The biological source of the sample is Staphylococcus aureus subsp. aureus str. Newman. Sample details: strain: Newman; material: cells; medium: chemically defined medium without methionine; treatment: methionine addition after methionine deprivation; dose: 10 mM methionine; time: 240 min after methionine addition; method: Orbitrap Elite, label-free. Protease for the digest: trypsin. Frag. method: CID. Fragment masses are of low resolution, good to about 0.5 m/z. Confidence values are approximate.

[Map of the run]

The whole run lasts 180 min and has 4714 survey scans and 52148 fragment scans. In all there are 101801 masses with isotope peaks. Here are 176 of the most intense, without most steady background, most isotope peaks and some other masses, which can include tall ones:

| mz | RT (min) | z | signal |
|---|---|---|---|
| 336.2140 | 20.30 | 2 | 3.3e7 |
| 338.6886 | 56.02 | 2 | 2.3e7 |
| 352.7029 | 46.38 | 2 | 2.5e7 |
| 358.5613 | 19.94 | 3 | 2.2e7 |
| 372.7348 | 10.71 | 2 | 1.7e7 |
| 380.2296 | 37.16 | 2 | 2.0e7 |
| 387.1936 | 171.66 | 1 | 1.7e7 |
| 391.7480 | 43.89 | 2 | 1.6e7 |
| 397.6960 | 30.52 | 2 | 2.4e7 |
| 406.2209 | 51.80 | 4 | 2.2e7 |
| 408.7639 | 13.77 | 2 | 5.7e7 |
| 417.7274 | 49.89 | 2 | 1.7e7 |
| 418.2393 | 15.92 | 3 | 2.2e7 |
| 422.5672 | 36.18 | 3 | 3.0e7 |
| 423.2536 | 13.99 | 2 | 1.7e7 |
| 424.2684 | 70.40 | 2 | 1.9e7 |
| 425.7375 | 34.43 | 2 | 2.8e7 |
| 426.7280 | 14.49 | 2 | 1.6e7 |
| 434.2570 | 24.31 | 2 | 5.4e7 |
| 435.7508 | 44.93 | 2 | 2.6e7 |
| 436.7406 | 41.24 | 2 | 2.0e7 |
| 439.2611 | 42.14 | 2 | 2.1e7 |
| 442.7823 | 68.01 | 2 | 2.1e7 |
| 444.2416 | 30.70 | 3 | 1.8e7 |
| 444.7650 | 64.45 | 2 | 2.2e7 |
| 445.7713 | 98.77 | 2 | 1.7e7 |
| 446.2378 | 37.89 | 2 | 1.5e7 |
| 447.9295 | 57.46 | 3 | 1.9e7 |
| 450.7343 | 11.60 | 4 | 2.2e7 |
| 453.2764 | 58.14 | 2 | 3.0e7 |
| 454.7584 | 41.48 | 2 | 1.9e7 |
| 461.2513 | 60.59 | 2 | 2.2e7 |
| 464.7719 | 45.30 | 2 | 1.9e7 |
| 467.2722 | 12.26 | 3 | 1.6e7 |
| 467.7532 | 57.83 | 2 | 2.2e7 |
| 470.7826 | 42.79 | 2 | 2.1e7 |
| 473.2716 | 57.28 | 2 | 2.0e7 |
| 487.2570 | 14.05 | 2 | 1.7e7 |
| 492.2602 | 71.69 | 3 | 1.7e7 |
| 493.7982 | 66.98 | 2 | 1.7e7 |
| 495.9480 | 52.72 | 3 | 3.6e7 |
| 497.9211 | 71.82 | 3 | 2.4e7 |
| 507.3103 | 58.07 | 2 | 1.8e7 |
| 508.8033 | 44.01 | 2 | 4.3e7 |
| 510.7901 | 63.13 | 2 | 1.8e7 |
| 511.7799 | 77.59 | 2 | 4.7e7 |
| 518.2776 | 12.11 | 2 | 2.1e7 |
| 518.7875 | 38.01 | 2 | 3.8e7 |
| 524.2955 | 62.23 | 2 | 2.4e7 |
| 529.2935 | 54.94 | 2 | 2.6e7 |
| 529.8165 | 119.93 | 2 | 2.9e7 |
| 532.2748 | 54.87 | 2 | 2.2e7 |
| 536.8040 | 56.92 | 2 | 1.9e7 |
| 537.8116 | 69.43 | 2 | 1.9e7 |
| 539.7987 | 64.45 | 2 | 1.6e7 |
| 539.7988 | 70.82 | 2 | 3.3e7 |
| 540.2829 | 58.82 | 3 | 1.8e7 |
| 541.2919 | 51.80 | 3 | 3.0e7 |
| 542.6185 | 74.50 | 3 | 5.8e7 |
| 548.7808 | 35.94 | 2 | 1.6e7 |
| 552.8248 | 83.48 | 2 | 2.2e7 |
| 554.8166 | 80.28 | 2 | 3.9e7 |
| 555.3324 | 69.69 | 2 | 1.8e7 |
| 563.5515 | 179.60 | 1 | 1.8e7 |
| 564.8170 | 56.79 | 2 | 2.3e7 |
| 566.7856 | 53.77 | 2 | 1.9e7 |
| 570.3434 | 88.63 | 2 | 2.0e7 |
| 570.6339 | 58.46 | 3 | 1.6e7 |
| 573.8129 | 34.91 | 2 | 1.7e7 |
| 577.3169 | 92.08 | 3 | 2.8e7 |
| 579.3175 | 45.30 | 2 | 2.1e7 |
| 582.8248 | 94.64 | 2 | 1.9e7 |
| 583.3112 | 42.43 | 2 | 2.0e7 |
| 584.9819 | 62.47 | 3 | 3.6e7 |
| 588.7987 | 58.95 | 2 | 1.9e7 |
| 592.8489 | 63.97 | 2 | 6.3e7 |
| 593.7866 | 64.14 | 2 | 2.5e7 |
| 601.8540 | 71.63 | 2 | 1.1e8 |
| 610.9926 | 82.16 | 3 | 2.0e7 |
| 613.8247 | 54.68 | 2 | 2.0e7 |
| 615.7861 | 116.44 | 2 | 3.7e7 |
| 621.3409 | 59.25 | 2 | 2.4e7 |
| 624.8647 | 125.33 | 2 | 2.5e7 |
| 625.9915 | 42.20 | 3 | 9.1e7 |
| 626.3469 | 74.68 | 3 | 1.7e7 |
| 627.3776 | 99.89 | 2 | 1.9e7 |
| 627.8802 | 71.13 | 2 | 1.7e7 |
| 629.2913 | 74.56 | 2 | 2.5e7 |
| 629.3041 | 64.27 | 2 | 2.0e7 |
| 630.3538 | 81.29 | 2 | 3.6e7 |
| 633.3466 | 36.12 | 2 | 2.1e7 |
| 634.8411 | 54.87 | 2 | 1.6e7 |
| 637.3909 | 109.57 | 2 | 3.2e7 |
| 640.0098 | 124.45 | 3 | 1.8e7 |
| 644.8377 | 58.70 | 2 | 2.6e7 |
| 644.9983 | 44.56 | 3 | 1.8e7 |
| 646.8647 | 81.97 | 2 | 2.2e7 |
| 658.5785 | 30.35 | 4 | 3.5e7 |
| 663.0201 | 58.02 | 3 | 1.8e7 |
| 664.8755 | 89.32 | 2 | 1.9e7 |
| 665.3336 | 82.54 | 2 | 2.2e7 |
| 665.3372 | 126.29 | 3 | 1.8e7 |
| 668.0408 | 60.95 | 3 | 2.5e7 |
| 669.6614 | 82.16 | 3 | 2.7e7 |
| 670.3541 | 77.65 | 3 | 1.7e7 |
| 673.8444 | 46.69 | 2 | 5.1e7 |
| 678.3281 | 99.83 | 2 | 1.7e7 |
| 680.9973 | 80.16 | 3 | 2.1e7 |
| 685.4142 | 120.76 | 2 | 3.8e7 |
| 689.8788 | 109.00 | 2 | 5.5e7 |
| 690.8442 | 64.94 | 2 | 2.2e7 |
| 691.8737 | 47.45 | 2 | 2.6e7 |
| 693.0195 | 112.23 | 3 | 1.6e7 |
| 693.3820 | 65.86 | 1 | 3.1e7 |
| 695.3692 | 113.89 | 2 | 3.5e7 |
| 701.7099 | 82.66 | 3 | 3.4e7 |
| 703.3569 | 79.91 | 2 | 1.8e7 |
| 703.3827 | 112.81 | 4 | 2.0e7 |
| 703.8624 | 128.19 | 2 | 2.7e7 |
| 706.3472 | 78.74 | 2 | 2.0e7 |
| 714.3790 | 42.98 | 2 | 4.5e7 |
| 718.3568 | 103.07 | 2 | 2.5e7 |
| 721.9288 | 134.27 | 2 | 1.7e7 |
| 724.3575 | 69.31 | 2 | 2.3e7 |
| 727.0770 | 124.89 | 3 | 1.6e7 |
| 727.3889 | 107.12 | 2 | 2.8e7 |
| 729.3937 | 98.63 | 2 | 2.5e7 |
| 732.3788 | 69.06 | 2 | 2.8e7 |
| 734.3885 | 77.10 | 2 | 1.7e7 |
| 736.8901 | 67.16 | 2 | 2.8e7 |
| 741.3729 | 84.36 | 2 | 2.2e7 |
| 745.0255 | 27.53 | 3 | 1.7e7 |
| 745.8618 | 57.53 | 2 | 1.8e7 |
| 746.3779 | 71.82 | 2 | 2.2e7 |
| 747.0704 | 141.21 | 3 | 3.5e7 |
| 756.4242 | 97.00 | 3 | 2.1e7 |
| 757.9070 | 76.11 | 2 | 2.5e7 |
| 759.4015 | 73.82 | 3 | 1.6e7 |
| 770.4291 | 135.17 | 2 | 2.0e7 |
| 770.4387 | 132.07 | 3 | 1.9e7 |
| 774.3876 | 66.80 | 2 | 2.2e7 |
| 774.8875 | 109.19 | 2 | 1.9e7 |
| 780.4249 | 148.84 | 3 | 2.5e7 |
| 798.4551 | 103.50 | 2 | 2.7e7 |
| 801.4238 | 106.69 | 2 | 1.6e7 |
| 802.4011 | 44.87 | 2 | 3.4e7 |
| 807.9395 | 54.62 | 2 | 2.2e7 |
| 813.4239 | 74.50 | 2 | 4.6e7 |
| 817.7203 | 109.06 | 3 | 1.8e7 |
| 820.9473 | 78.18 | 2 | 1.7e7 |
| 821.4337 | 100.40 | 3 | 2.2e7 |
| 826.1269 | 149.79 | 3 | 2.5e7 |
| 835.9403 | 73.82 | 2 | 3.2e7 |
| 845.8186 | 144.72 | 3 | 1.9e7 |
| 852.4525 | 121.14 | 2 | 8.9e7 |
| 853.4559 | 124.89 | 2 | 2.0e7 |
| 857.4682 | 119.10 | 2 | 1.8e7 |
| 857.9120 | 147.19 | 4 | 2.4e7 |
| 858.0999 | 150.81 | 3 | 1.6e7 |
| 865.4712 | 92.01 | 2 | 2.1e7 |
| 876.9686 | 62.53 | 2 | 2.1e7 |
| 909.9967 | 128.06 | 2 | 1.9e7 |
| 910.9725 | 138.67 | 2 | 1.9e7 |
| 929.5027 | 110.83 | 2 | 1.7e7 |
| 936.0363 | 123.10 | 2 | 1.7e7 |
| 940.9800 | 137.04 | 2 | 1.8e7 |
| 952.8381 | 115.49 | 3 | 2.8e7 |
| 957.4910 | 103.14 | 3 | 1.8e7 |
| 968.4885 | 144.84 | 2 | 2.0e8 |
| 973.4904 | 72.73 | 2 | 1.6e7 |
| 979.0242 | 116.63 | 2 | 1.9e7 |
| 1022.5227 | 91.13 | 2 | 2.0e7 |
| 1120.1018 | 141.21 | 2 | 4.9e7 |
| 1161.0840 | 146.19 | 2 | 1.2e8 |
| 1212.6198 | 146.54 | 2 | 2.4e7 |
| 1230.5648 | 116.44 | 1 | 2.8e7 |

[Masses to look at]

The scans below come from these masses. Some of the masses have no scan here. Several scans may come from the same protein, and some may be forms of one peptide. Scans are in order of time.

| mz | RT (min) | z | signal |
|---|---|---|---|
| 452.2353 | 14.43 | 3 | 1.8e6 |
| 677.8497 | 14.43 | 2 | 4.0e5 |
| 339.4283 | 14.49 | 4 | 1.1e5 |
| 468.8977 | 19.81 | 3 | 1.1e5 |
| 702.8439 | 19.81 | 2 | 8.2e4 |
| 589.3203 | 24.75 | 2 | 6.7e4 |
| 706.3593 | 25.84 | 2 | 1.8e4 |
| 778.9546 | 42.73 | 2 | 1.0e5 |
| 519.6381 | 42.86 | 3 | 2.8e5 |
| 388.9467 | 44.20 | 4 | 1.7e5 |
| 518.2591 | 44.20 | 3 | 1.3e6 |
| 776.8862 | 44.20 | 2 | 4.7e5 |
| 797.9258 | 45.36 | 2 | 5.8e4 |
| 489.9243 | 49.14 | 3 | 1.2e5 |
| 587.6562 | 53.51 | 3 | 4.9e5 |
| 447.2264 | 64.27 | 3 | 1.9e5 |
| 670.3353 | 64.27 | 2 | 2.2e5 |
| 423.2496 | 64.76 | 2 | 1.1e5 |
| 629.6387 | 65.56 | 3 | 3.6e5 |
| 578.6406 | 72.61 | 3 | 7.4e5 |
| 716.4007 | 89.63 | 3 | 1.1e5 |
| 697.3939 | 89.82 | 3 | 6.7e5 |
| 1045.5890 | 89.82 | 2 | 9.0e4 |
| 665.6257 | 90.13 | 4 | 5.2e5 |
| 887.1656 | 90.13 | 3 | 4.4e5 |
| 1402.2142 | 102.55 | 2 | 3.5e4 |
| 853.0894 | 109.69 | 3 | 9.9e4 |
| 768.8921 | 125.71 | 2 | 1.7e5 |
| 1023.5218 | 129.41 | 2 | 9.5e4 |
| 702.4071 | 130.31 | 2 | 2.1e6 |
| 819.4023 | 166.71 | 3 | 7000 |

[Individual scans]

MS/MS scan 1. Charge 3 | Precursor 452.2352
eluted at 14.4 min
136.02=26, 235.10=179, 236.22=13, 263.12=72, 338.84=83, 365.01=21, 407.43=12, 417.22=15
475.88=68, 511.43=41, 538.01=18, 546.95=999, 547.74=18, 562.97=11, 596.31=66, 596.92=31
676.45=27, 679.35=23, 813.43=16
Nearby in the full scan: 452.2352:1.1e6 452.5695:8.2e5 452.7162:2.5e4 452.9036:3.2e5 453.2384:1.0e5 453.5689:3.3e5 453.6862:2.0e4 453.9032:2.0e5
Putative IDs:
* YVAAHHPFTSPK 99%
From: Aspartate--tRNA ligase (aspS, A6QHH2)
Annotation:
235.10 a2
263.12 b2
338.84 y6++
365.01 y10+++
475.88 y8++
511.43 y9++
546.95 y10++
676.45 y6
679.35 b6
813.43 y7

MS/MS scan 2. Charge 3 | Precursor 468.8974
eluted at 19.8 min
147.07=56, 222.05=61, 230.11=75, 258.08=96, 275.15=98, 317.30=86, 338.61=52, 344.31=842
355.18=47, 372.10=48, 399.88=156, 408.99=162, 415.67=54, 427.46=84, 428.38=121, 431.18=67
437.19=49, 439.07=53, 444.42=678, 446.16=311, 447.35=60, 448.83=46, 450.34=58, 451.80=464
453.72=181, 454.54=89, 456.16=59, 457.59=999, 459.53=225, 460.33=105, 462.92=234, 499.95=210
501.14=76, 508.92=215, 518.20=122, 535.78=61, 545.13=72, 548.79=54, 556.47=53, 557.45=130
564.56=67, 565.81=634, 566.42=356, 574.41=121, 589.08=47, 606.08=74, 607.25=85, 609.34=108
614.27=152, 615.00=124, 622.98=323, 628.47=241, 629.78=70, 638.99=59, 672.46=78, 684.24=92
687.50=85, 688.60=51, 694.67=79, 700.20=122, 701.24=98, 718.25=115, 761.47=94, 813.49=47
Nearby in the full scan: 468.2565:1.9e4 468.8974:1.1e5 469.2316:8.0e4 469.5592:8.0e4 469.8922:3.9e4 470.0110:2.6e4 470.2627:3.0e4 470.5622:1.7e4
Putative IDs:
* C[Carbamidomethyl]NNEAELKEGIK 99%
From: D-alanine--D-alanine ligase (ddl, A6QIS7)
Annotation:
147.07 y1
258.08 b2-NH3
275.15 b2
317.30 y3
344.31 y6++
399.88 y7-H2O++
408.99 y7++
444.42 y8++
446.16 y4
447.35 y4 isotope
462.92 p-H2O+++
508.92 y9++
518.20 b4
565.81 y10++
574.41 y5
589.08 b5
622.98 y11++
629.78 b11++
687.50 y6
700.20 b6-H2O
718.25 b6

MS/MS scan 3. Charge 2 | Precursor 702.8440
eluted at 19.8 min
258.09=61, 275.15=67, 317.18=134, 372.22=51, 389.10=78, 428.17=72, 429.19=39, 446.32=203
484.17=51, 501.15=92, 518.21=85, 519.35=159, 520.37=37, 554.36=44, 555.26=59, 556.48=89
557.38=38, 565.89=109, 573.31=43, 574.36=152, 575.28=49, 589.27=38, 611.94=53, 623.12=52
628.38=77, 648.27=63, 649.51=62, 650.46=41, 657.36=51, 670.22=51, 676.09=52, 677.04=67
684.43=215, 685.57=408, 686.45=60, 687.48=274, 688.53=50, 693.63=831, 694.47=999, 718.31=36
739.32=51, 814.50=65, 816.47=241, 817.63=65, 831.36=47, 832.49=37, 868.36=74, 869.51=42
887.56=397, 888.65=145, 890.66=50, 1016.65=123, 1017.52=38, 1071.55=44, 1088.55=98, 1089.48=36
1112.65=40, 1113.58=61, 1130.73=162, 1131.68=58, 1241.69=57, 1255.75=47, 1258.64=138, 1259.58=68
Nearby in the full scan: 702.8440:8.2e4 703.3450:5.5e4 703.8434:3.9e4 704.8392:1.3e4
The same neutral mass as scan 2, at another charge and at about the same time. Recurring here: that scan's b4, b5, b6, y3, y4, y5, y6 and y10++.
Putative IDs:
* C[Carbamidomethyl]NNEAELKEGIK 99%
From: D-alanine--D-alanine ligase (ddl, A6QIS7)
Annotation:
258.09 b2-NH3
275.15 b2
317.18 y3
372.22 b3-NH3
389.10 b3
446.32 y4
501.15 b4-NH3
518.21 b4
565.89 y10++
574.36 y5
575.28 y5 isotope
589.27 b5
687.48 y6
688.53 y6 isotope
693.63 p-H2O++
718.31 b6
816.47 y7
817.63 y7 isotope
831.36 b7
887.56 y8
888.65 y8 isotope
1016.65 y9
1017.52 y9 isotope
1071.55 b9-NH3
1088.55 b9
1089.48 b9 isotope
1112.65 y10-H2O
1113.58 y10-NH3
1130.73 y10
1131.68 y10 isotope
1258.64 b11
1259.58 b11 isotope

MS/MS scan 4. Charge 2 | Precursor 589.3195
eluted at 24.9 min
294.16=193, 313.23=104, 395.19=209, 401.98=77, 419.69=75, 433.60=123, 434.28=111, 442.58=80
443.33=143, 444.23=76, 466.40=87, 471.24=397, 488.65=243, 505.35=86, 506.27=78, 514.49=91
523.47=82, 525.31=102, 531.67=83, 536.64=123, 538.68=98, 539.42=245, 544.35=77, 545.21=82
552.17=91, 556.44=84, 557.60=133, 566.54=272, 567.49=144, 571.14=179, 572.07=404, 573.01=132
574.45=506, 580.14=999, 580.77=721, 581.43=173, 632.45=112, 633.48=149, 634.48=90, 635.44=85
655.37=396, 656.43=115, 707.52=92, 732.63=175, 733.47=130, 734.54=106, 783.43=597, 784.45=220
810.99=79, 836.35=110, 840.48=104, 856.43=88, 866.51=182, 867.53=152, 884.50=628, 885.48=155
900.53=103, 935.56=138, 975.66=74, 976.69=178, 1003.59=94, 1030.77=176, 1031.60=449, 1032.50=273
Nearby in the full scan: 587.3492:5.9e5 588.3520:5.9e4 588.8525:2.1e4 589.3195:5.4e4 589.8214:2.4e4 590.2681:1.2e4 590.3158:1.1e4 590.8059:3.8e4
Putative IDs:
* [Carbamidomethyl]-RQELAQTFK 60%
* RQE[Carbamidomethyl]LAQTFK 5%
From: Aspartate--tRNA ligase (aspS, A6QHH2), if the peptide is right
Annotation (first sequence):
294.16 y2
395.19 y3
443.33 a3
471.24 b3
580.14 p-H2O++
655.37 b5
656.43 b5 isotope
707.52 y6
783.43 b6
784.45 b6 isotope
836.35 y7
866.51 b7-H2O
884.50 b7
885.48 b7 isotope
1003.59 a8
1031.60 b8
1032.50 b8 isotope

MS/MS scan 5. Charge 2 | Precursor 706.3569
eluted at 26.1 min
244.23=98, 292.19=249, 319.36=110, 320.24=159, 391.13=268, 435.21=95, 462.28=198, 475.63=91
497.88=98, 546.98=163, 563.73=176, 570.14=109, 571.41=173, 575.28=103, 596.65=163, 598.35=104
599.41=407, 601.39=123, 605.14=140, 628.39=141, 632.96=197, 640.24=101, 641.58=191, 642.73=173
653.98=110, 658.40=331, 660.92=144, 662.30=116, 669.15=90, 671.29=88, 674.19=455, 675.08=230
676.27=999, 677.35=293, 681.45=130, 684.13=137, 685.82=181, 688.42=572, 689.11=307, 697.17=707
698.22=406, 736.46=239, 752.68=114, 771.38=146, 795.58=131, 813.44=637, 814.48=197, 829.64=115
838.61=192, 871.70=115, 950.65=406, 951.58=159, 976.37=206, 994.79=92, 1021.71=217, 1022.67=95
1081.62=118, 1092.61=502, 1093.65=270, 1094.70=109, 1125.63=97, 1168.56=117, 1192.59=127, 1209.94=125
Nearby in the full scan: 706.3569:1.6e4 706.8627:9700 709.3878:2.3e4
Against scan 1, this peptide measures about 57.02 Da heavier. The peaks in common include that scan's y6, y7 and y10++. Shifted by that mass: scan 1's b2 to 320.24, b6 to 736.46.
Putative IDs:
* [Carbamidomethyl]-YVAAHHPFTSPK 85%
From: Aspartate--tRNA ligase (aspS, A6QHH2)
Annotation:
244.23 y2
292.19 a2
320.24 b2
391.13 b3
462.28 b4
546.98 y10++
571.41 a5
596.65 y11++
599.41 b5
676.27 y6
677.35 y6 isotope
697.17 p-H2O++
736.46 b6
813.44 y7
814.48 y7 isotope
950.65 y8
951.58 y8 isotope
1021.71 y9
1022.67 y9 isotope
1081.62 b9
1092.61 y10
1093.65 y10 isotope
1168.56 b10

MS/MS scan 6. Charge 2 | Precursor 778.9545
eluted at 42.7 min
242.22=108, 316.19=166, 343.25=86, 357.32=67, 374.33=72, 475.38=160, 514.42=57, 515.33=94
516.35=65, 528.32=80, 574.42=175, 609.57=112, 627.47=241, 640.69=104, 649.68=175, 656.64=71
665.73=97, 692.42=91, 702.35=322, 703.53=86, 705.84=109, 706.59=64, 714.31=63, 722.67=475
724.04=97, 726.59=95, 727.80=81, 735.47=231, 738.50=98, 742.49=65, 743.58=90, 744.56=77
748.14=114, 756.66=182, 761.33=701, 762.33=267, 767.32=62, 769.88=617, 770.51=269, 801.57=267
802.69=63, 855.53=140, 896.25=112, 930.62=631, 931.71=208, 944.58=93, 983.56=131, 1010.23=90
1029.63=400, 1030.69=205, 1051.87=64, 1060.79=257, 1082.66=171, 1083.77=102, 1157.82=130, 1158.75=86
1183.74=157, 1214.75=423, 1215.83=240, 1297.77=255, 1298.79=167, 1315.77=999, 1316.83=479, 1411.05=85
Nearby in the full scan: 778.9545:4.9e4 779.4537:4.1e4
Putative IDs:
* IKTGQVEVQVTNIK 99%
From: Aspartate--tRNA ligase (aspS, A6QHH2)
Annotation:
242.22 b2
343.25 b3
357.32 y3-NH3
374.33 y3
475.38 y4
515.33 y9++
528.32 b5
574.42 y5
609.57 b6-H2O
627.47 b6
702.35 y6
703.53 y6 isotope
722.67 y13++
738.50 b7-H2O
769.88 p-H2O++
801.57 y7
802.69 y7 isotope
855.53 b8
930.62 y8
931.71 y8 isotope
983.56 b9
1029.63 y9
1030.69 y9 isotope
1082.66 b10
1083.77 b10 isotope
1157.82 y10
1158.75 y10 isotope
1183.74 b11
1214.75 y11
1215.83 y11 isotope
1297.77 b12
1315.77 y12
1316.83 y12 isotope

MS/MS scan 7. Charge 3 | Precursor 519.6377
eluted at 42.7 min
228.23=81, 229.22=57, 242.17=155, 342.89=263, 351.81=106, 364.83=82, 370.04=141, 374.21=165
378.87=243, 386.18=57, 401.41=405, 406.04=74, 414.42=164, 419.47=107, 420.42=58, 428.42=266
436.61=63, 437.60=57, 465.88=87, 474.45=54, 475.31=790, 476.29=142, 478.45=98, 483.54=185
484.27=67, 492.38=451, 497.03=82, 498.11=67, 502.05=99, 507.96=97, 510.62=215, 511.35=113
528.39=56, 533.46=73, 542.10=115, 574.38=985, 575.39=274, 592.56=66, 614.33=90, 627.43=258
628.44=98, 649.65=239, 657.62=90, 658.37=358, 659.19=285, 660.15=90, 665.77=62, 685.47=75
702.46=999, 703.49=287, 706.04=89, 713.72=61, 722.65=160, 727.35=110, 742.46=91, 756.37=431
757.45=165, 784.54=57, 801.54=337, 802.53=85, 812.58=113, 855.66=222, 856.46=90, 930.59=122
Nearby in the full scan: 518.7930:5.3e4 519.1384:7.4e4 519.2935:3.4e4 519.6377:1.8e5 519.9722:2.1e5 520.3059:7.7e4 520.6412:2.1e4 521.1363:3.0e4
Same neutral mass as scan 6, in a different charge state and at about the same time. Shared peaks include that scan's b8, y3, y4, y5, y6, y7, y8 and y13++.
Putative IDs:
* IKTGQVEVQVTNIK 99%
From: Aspartate--tRNA ligase (aspS, A6QHH2)
Annotation:
242.17 b2
351.81 y6++
374.21 y3
378.87 b7++
401.41 y7++
428.42 b8++
465.88 y8++
475.31 y4
476.29 y4 isotope
492.38 b9++
511.35 b5-NH3
528.39 b5
542.10 b10++
574.38 y5
575.39 y5 isotope
592.56 b11++
627.43 b6
628.44 b6 isotope
649.65 b12++ or y12-H2O++
658.37 y12++
685.47 y6-NH3
702.46 y6
703.49 y6 isotope
706.04 b13++
722.65 y13++
756.37 b7
757.45 b7 isotope
784.54 y7-NH3
801.54 y7
802.53 y7 isotope
855.66 b8
930.59 y8

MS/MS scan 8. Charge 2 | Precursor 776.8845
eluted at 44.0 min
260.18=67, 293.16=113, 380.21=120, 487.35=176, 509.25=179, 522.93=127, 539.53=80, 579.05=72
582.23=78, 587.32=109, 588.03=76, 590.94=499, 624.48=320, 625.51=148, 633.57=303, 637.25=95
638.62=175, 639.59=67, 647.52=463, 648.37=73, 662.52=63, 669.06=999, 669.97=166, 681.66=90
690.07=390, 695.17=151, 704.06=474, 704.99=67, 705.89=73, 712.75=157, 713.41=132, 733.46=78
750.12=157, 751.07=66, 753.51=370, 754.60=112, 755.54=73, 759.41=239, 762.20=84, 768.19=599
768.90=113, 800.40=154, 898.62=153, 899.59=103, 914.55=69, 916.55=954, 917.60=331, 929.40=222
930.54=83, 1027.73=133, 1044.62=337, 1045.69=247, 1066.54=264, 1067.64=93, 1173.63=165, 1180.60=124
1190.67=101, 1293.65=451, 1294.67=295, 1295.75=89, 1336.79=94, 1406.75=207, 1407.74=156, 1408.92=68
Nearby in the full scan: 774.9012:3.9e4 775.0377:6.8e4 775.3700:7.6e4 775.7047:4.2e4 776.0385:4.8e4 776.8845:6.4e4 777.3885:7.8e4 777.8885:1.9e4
Putative IDs:
* SEYEKYEHNILK 99%
From: D-alanine--D-alanine ligase (ddl, A6QIS7)
Annotation:
260.18 y2
380.21 b3
487.35 y4
509.25 b4
522.93 y8++
587.32 y9++
590.94 b9++
624.48 y5
625.51 y5 isotope
637.25 b5
647.52 b10++
669.06 y10++
704.06 b11++
733.46 y11++
753.51 y6
754.60 y6 isotope
768.19 p-H2O++
800.40 b6
898.62 y7-H2O
899.59 y7-H2O isotope
916.55 y7
917.60 y7 isotope
929.40 b7
930.54 b7 isotope
1044.62 y8
1045.69 y8 isotope
1066.54 b8
1067.64 b8 isotope
1173.63 y9
1180.60 b9
1293.65 b10
1294.67 b10 isotope
1336.79 y10
1406.75 b11
1407.74 b11 isotope

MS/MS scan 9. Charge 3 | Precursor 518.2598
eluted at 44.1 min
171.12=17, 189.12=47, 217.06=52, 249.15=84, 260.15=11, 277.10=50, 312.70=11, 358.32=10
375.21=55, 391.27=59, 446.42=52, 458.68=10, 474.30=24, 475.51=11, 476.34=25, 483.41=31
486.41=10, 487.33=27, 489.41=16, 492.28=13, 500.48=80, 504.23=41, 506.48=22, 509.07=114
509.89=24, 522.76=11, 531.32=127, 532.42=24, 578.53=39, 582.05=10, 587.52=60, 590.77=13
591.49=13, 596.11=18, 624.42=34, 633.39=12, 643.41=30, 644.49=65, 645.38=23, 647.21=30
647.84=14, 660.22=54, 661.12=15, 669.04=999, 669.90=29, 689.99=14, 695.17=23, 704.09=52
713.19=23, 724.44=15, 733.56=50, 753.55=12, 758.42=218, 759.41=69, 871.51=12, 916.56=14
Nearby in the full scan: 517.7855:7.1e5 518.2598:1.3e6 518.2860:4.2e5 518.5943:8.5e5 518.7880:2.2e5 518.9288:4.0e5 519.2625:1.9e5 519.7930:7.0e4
Same neutral mass as scan 8, at another charge and at about the same time. The peaks in common include that scan's b4, b10++, b11++, y4, y5, y9++, y10++ and y11++.
Putative IDs:
* SEYEKYEHNILK 99%
From: D-alanine--D-alanine ligase (ddl, A6QIS7)
Annotation:
189.12 a2
217.06 b2
487.33 y4
509.07 b4
509.89 b4 isotope
587.52 y9++
624.42 y5
647.21 b10++
669.04 y10++
704.09 b11++
733.56 y11++

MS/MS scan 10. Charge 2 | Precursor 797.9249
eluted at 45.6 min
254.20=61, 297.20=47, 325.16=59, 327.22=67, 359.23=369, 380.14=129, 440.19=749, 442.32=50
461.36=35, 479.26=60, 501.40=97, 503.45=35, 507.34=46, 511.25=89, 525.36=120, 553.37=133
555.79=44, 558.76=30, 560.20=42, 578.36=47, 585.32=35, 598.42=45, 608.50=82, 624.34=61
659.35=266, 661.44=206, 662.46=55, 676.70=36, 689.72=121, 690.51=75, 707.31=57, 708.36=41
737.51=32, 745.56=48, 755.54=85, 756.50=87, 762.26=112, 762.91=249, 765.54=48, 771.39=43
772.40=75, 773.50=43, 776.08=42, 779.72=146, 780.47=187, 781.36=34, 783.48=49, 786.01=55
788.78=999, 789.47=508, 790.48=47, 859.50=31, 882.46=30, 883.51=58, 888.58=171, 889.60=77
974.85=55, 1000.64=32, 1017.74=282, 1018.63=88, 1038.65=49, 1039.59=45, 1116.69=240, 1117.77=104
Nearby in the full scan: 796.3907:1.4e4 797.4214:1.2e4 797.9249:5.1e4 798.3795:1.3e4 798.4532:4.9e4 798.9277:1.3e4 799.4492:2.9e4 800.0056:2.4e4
Putative IDs:
* SEYVVEVQGTVTKR 99%
From: Aspartate--tRNA ligase (aspS, A6QHH2)
Annotation:
380.14 b3
461.36 b4-H2O
479.26 b4
503.45 y4
578.36 b5
608.50 y11++
661.44 y6
662.46 y6 isotope
707.31 b6
771.39 y7-H2O
772.40 y7-NH3
773.50 y7-NH3 isotope
788.78 p-H2O++
789.47 y7
790.48 y7 isotope
888.58 y8
889.60 y8 isotope
1000.64 y9-NH3
1017.74 y9
1018.63 y9 isotope
1116.69 y10
1117.77 y10 isotope

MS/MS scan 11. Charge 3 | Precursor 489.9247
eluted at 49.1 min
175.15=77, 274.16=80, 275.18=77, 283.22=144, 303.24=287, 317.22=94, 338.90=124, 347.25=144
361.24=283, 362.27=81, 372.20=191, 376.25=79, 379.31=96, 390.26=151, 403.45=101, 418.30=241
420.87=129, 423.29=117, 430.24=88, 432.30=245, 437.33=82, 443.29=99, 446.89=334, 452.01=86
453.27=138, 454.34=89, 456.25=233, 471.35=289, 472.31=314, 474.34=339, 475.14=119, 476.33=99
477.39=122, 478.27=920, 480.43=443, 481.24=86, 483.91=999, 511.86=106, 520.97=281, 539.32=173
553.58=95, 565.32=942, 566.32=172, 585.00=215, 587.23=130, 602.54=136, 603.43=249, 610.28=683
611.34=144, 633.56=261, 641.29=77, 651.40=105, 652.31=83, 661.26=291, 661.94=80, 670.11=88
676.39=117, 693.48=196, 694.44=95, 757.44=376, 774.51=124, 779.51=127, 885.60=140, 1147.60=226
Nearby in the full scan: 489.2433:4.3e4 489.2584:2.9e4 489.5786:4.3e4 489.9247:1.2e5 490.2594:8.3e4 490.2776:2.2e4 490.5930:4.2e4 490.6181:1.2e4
Putative IDs:
* EGIKEAFQFDRK 99%
From: D-alanine--D-alanine ligase (ddl, A6QIS7)
Annotation:
303.24 y2
347.25 y5++
379.31 b7-H2O++
418.30 y3
420.87 y6++
443.29 b8-H2O++
456.25 y7++
483.91 p-H2O+++
520.97 y8++
539.32 b5-H2O
565.32 y4
566.32 y4 isotope
585.00 y9++
641.29 y10++
670.11 y11++
676.39 y5-NH3
693.48 y5
694.44 y5 isotope
757.44 b7-H2O
1147.60 b10-H2O

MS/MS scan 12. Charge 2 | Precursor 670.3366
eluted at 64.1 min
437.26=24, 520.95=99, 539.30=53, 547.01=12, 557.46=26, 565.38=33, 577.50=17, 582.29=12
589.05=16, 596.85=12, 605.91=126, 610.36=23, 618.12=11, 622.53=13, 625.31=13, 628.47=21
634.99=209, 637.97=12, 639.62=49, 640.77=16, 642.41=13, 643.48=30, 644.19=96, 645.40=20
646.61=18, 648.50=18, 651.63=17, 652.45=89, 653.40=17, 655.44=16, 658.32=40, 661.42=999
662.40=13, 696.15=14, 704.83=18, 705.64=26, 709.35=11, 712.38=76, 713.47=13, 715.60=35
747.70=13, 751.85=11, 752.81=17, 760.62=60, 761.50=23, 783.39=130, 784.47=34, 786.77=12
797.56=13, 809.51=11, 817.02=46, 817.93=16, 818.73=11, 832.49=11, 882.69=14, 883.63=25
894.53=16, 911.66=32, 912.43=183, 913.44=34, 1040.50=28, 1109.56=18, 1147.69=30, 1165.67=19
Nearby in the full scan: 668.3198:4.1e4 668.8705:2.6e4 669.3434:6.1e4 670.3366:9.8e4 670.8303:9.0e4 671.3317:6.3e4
Compared with scan 11, this peptide measures about 128.09 Da lighter. Moved by the same mass, divided by the ion's charge: scan 11's y4 to 437.26 (y3 here), y5 to 565.38 (y4 here), y9++ to 520.95 (y8++ here), y11++ to 605.91 (y10++ here).
Putative IDs:
* EGIKEAFQFDR 99%
From: D-alanine--D-alanine ligase (ddl, A6QIS7)
Annotation:
437.26 y3
520.95 y8++
539.30 b5-H2O
557.46 b5
565.38 y4
605.91 y10++
610.36 b6-H2O
628.47 b6
661.42 p-H2O++
712.38 y5
713.47 y5 isotope
783.39 y6
784.47 y6 isotope
912.43 y7
913.44 y7 isotope
1040.50 y8
1147.69 b10-H2O

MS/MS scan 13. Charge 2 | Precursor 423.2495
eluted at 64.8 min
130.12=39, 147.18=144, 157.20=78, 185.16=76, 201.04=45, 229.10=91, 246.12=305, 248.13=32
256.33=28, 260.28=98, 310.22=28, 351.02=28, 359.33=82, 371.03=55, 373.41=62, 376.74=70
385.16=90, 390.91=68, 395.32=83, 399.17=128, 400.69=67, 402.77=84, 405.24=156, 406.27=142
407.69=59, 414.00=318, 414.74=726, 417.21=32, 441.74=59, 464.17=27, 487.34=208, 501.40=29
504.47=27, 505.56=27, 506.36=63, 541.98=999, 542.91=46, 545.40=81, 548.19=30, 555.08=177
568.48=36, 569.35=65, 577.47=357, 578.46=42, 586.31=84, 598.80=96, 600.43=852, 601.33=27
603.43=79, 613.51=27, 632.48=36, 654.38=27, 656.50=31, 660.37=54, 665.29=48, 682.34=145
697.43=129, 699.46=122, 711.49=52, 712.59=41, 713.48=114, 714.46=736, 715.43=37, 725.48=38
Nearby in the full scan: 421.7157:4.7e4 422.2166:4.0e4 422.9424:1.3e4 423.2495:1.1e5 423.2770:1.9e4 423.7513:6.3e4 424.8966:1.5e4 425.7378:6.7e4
Putative IDs:
* MNLNILK 99%
From: LysR family regulatory protein (NWMN_0035, A0A0H3KD85)
Annotation:
130.12 y1-NH3
147.18 y1
229.10 b2-NH3
246.12 b2
260.28 y2
359.33 b3
373.41 y3
414.74 p-H2O++
487.34 y4
569.35 b5-NH3
586.31 b5
600.43 y5
601.33 y5 isotope
682.34 b6-NH3
697.43 y6-NH3
699.46 b6
714.46 y6
715.43 y6 isotope

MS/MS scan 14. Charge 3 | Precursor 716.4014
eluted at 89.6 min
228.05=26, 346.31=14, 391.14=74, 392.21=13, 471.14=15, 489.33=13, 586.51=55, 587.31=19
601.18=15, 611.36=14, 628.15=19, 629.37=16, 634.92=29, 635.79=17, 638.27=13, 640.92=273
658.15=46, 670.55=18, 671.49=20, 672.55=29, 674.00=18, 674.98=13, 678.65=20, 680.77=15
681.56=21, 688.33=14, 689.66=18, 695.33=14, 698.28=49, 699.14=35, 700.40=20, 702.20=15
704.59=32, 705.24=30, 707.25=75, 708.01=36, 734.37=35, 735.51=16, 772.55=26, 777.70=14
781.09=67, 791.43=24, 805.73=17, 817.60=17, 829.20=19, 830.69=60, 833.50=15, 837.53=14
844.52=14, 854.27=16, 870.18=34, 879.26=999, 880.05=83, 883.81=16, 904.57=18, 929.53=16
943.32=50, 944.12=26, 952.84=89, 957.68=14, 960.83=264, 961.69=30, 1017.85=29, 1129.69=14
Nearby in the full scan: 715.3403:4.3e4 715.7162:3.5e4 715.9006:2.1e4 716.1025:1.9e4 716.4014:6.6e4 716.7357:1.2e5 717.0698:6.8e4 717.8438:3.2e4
Putative IDs: unassigned

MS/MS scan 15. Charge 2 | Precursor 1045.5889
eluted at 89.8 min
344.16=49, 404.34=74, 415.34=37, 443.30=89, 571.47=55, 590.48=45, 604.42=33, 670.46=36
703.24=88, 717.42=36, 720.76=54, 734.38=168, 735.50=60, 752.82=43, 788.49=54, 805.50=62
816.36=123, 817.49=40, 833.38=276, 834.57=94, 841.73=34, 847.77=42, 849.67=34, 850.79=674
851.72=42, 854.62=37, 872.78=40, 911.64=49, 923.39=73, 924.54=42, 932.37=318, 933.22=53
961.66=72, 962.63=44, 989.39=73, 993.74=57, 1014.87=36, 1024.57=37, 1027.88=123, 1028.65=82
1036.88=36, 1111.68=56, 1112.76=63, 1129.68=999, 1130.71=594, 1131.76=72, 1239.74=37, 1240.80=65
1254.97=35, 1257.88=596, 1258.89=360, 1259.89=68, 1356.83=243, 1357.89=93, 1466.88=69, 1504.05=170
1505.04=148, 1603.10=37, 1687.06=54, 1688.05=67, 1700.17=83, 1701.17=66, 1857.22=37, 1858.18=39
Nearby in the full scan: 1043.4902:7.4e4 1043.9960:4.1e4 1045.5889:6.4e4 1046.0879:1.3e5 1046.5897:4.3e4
Putative IDs:
* LNYPVFVKPANLGSSVGISK 99%
From: D-alanine--D-alanine ligase (ddl, A6QIS7)
Annotation:
404.34 y4
590.48 y6
734.38 y8 or b6
805.50 a7
816.36 b7-NH3
817.49 b7-NH3 isotope
833.38 b7
834.57 b7 isotope
847.77 y9
850.79 y17++
932.37 y18++
989.39 y19++
1036.88 p-H2O++
1129.68 y12
1130.71 y12 isotope
1239.74 y13-H2O
1240.80 y13-NH3
1257.88 y13
1258.89 y13 isotope
1356.83 y14 or b12
1504.05 y15
1505.04 y15 isotope
1603.10 y16
1687.06 b16
1688.05 b16 isotope
1700.17 y17
1701.17 y17 isotope
1857.22 b18
1858.18 b18 isotope

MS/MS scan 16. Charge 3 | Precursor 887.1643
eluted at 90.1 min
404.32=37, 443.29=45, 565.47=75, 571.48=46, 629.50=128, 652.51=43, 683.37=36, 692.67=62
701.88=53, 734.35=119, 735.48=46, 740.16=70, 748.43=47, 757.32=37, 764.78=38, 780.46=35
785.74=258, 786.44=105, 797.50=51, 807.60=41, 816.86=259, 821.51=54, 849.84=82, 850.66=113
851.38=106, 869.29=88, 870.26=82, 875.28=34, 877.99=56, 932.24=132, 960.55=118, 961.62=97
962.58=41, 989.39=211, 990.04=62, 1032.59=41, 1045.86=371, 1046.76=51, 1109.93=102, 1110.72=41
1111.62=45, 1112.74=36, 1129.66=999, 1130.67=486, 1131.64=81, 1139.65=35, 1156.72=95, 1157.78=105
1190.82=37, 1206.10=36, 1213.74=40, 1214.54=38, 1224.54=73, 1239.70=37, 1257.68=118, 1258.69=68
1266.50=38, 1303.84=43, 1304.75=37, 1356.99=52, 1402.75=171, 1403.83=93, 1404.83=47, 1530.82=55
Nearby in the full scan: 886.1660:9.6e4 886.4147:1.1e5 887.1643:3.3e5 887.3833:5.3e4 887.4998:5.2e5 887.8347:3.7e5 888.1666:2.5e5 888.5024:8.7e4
Against scan 15, the neutral mass is about 569.31 Da heavier. Recurring here: scan 15's y4, y12, y13, y17++, y18++ and y19++. Shifted by that mass: scan 15's b7 to 1402.75 (b12 here).
Putative IDs:
* LVNDKLNYPVFVKPANLGSSVGISK 99%
From: D-alanine--D-alanine ligase (ddl, A6QIS7)
Annotation:
404.32 y4
565.47 y12++
629.50 y13++
652.51 b11++
683.37 b6
701.88 b12++
734.35 y8
735.48 y8 isotope
780.46 b7-NH3
797.50 b7
816.86 y23+++
849.84 y24+++ or b15++
850.66 y17++
932.24 y18++
960.55 b8
989.39 y19++
1032.59 y11
1045.86 y20++
1109.93 y21++
1111.62 y12-H2O
1112.74 y12-H2O isotope
1129.66 y12
1130.67 y12 isotope
1139.65 b10-NH3
1156.72 b10
1213.74 b23++
1224.54 y23++
1239.70 y13-H2O
1257.68 y13
1258.69 y13 isotope
1303.84 b11
1304.75 b11 isotope
1356.99 y14
1402.75 b12
1403.83 b12 isotope
1530.82 b13

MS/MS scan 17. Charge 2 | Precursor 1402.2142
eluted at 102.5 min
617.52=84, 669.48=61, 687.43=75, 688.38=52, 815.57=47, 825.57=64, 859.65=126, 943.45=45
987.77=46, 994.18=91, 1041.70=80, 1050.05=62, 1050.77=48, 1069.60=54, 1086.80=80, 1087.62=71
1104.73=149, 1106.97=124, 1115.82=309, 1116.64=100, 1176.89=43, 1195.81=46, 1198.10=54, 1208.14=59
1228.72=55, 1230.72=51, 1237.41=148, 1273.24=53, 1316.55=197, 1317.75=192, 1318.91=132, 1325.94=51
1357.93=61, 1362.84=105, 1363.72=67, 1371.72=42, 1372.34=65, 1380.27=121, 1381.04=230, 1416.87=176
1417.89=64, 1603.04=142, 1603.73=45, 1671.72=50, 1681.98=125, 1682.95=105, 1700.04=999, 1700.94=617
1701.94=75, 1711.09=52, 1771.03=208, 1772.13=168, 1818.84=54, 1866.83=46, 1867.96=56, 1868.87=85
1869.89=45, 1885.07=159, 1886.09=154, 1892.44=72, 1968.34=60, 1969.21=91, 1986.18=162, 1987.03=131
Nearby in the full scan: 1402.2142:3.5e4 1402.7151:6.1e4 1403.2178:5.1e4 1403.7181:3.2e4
Putative IDs:
* TASATC[Carbamidomethyl]LLTNAPGEVSDKQLEELSLR 99%
From: Aspartate--tRNA ligase (aspS, A6QHH2)
Annotation:
617.52 y5
687.43 b7-H2O
859.65 y7
987.77 y8
1086.80 b11-H2O
1104.73 b11
1106.97 y20++
1115.82 y9
1116.64 y9 isotope
1237.41 y22++
1316.55 y24++
1416.87 y12
1417.89 y12 isotope
1603.04 y14
1681.98 y15-H2O
1682.95 y15-H2O isotope
1700.04 y15
1700.94 y15 isotope
1771.03 y16
1772.13 y16 isotope
1885.07 y17
1886.09 y17 isotope
1969.21 y18-NH3
1986.18 y18
1987.03 y18 isotope

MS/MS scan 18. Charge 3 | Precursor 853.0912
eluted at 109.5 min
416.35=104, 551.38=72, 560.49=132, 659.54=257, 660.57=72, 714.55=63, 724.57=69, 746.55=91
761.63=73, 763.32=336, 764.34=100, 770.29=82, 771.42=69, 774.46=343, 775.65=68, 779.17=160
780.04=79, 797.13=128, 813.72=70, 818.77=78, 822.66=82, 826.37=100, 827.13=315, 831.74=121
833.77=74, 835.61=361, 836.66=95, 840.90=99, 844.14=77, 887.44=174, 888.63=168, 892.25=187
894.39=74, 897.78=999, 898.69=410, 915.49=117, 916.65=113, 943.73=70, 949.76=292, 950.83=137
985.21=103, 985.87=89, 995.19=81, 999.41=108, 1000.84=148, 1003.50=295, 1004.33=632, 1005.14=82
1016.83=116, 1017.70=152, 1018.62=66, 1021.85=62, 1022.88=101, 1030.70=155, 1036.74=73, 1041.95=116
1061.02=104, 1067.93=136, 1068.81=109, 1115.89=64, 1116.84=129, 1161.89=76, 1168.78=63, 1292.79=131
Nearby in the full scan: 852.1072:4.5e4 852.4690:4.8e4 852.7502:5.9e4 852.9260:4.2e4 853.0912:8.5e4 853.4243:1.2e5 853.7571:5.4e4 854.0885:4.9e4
Putative IDs:
* YGSDKPDTRFEMELIDVSQLGR via the M+1 peak 90%
From: Aspartate--tRNA ligase (aspS, A6QHH2)
Annotation:
551.38 b5
560.49 y5
659.54 y6
660.57 y6 isotope
714.55 b12++
763.32 b7
764.34 b7 isotope
774.46 y7
775.65 y7 isotope
779.17 b13++
835.61 b14++
887.44 y8
892.25 b15++
897.78 y15++
949.76 b16++
999.41 b17++
1000.84 y9
1003.50 y17++ or b9-NH3
1067.93 y18++
1168.78 y20++

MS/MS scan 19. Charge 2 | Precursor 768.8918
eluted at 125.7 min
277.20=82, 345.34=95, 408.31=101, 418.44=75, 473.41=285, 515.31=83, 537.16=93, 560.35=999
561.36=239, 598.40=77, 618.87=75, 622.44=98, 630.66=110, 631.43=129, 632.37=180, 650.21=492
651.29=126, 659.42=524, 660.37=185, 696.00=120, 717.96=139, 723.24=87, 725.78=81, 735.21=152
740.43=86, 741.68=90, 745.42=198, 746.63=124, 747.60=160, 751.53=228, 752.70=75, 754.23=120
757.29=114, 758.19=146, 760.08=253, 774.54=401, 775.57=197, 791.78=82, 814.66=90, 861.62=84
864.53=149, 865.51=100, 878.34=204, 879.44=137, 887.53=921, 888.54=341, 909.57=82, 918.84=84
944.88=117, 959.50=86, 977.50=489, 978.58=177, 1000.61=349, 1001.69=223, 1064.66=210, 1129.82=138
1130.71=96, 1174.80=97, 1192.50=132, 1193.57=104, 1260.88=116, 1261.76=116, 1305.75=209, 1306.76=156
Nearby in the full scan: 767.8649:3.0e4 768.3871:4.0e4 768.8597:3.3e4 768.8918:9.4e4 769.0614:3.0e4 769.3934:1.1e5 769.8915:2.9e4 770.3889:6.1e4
Putative IDs:
* FEMELIDVSQLGR 99%
From: Aspartate--tRNA ligase (aspS, A6QHH2)
Annotation:
277.20 b2
345.34 y3
408.31 b3
473.41 y4
537.16 b4
560.35 y5
561.36 y5 isotope
632.37 b5-H2O
650.21 b5
651.29 b5 isotope
659.42 y6
660.37 y6 isotope
745.42 b6-H2O
760.08 p-H2O++
774.54 y7
775.57 y7 isotope
878.34 b7
879.44 b7 isotope
887.53 y8
888.54 y8 isotope
959.50 b8-H2O
977.50 b8
978.58 b8 isotope
1000.61 y9
1001.69 y9 isotope
1064.66 b9
1129.82 y10
1130.71 y10 isotope
1192.50 b10
1193.57 b10 isotope
1260.88 y11
1261.76 y11 isotope
1305.75 b11
1306.76 b11 isotope

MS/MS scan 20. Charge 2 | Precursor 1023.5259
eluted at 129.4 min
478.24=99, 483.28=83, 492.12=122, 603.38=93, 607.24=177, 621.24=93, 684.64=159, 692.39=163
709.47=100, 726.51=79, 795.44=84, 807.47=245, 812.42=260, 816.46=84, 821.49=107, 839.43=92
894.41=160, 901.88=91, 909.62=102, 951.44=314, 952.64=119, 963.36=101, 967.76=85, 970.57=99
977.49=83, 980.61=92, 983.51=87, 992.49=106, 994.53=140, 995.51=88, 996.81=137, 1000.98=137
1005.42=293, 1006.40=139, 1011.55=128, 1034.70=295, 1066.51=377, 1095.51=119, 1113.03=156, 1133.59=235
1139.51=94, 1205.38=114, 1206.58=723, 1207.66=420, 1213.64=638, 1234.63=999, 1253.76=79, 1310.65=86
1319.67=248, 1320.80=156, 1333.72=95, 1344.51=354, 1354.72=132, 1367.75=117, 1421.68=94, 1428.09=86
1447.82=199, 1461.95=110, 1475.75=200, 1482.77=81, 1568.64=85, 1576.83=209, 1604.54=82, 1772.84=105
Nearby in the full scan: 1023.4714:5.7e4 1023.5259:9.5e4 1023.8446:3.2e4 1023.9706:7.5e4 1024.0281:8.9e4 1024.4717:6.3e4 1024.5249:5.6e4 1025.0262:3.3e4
Putative IDs:
* IDQIENVTVDQVAEMITK 99%
From: 3-dehydroquinate dehydratase (aroD, A6QFB2)
Annotation:
603.38 y5-H2O
621.24 y5
692.39 y6
795.44 b7-NH3
812.42 b7
909.62 y16++
994.53 b9-H2O
1133.59 y10
1234.63 y11
1333.72 y12
1354.72 b12
1447.82 y13
1576.83 y14

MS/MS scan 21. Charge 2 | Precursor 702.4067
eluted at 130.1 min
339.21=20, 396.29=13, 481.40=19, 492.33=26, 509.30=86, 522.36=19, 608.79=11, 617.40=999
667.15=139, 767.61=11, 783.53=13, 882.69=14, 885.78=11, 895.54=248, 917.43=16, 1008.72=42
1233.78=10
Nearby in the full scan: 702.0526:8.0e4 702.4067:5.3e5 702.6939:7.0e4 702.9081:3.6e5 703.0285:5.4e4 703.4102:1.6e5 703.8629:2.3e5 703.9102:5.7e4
Putative IDs:
* GLPQLPYISFLR 90%
From: D-alanine--D-alanine ligase (ddl, A6QIS7)
Annotation:
396.29 b4
492.33 b5-NH3
509.30 b5
522.36 y4
617.40 y10++
895.54 y7
1008.72 y8

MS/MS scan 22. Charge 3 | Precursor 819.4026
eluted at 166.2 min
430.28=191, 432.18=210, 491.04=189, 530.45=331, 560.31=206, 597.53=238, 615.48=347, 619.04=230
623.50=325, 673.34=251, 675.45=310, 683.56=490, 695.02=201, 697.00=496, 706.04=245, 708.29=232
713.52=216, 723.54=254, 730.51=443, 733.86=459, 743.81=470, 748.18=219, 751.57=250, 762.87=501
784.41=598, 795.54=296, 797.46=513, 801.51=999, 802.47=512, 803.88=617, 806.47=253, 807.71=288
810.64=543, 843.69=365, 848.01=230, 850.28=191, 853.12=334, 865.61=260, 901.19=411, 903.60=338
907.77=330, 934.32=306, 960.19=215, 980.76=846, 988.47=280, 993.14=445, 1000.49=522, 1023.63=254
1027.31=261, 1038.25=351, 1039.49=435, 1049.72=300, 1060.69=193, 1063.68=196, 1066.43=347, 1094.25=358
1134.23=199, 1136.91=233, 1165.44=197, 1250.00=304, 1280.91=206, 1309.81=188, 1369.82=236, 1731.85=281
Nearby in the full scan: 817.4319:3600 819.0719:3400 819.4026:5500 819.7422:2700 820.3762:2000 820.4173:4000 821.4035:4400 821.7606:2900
Putative IDs: unknown

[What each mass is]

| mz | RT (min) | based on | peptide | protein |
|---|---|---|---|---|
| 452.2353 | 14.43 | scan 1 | YVAAHHPFTSPK | aspS |
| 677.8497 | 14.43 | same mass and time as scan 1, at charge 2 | YVAAHHPFTSPK | aspS |
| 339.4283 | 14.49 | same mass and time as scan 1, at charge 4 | YVAAHHPFTSPK | aspS |
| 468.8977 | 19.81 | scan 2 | C[Carbamidomethyl]NNEAELKEGIK | ddl |
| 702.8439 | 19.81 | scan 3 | C[Carbamidomethyl]NNEAELKEGIK | ddl |
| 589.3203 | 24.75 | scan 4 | [Carbamidomethyl]-RQELAQTFK (uncertain) | aspS, if the peptide is right |
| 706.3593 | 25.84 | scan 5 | [Carbamidomethyl]-YVAAHHPFTSPK | aspS |
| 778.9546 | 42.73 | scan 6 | IKTGQVEVQVTNIK | aspS |
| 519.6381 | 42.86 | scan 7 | IKTGQVEVQVTNIK | aspS |
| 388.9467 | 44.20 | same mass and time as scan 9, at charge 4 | SEYEKYEHNILK | ddl |
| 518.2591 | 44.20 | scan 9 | SEYEKYEHNILK | ddl |
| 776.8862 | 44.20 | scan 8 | SEYEKYEHNILK | ddl |
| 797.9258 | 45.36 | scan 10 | SEYVVEVQGTVTKR | aspS |
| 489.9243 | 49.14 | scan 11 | EGIKEAFQFDRK | ddl |
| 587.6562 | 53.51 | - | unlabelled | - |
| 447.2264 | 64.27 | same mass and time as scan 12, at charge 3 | EGIKEAFQFDR | ddl |
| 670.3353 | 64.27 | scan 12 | EGIKEAFQFDR | ddl |
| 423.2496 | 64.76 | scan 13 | MNLNILK | LysR family regulatory protein (A0A0H3KD85) |
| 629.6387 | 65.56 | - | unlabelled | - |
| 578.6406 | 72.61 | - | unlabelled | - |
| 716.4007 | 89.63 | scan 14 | unlabelled | - |
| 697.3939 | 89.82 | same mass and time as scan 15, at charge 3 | LNYPVFVKPANLGSSVGISK | ddl |
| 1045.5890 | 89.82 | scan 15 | LNYPVFVKPANLGSSVGISK | ddl |
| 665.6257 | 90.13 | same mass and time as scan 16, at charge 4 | LVNDKLNYPVFVKPANLGSSVGISK | ddl |
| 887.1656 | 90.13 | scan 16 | LVNDKLNYPVFVKPANLGSSVGISK | ddl |
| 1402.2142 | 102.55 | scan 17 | TASATC[Carbamidomethyl]LLTNAPGEVSDKQLEELSLR | aspS |
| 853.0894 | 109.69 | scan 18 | YGSDKPDTRFEMELIDVSQLGR via the M+1 peak | aspS |
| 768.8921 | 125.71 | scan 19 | FEMELIDVSQLGR | aspS |
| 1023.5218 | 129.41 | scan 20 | IDQIENVTVDQVAEMITK | aroD |
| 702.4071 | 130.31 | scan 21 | GLPQLPYISFLR | ddl |
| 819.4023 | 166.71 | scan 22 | unlabelled | - |

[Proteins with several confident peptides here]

- Scans 1, 5, 6, 7, 10, 17, 18 and 19: 6 peptides of Aspartate--tRNA ligase (aspS, A6QHH2). These scans cover residues 68-81, 90-103, 286-307, 447-458 and 560-585 of its 588 residues. Scan 4 may belong here too.
- Scans 2, 3, 8, 9, 11, 12, 15, 16 and 21: 7 peptides of D-alanine--D-alanine ligase (ddl, A6QIS7). These scans cover residues 141-209 of its 356 residues.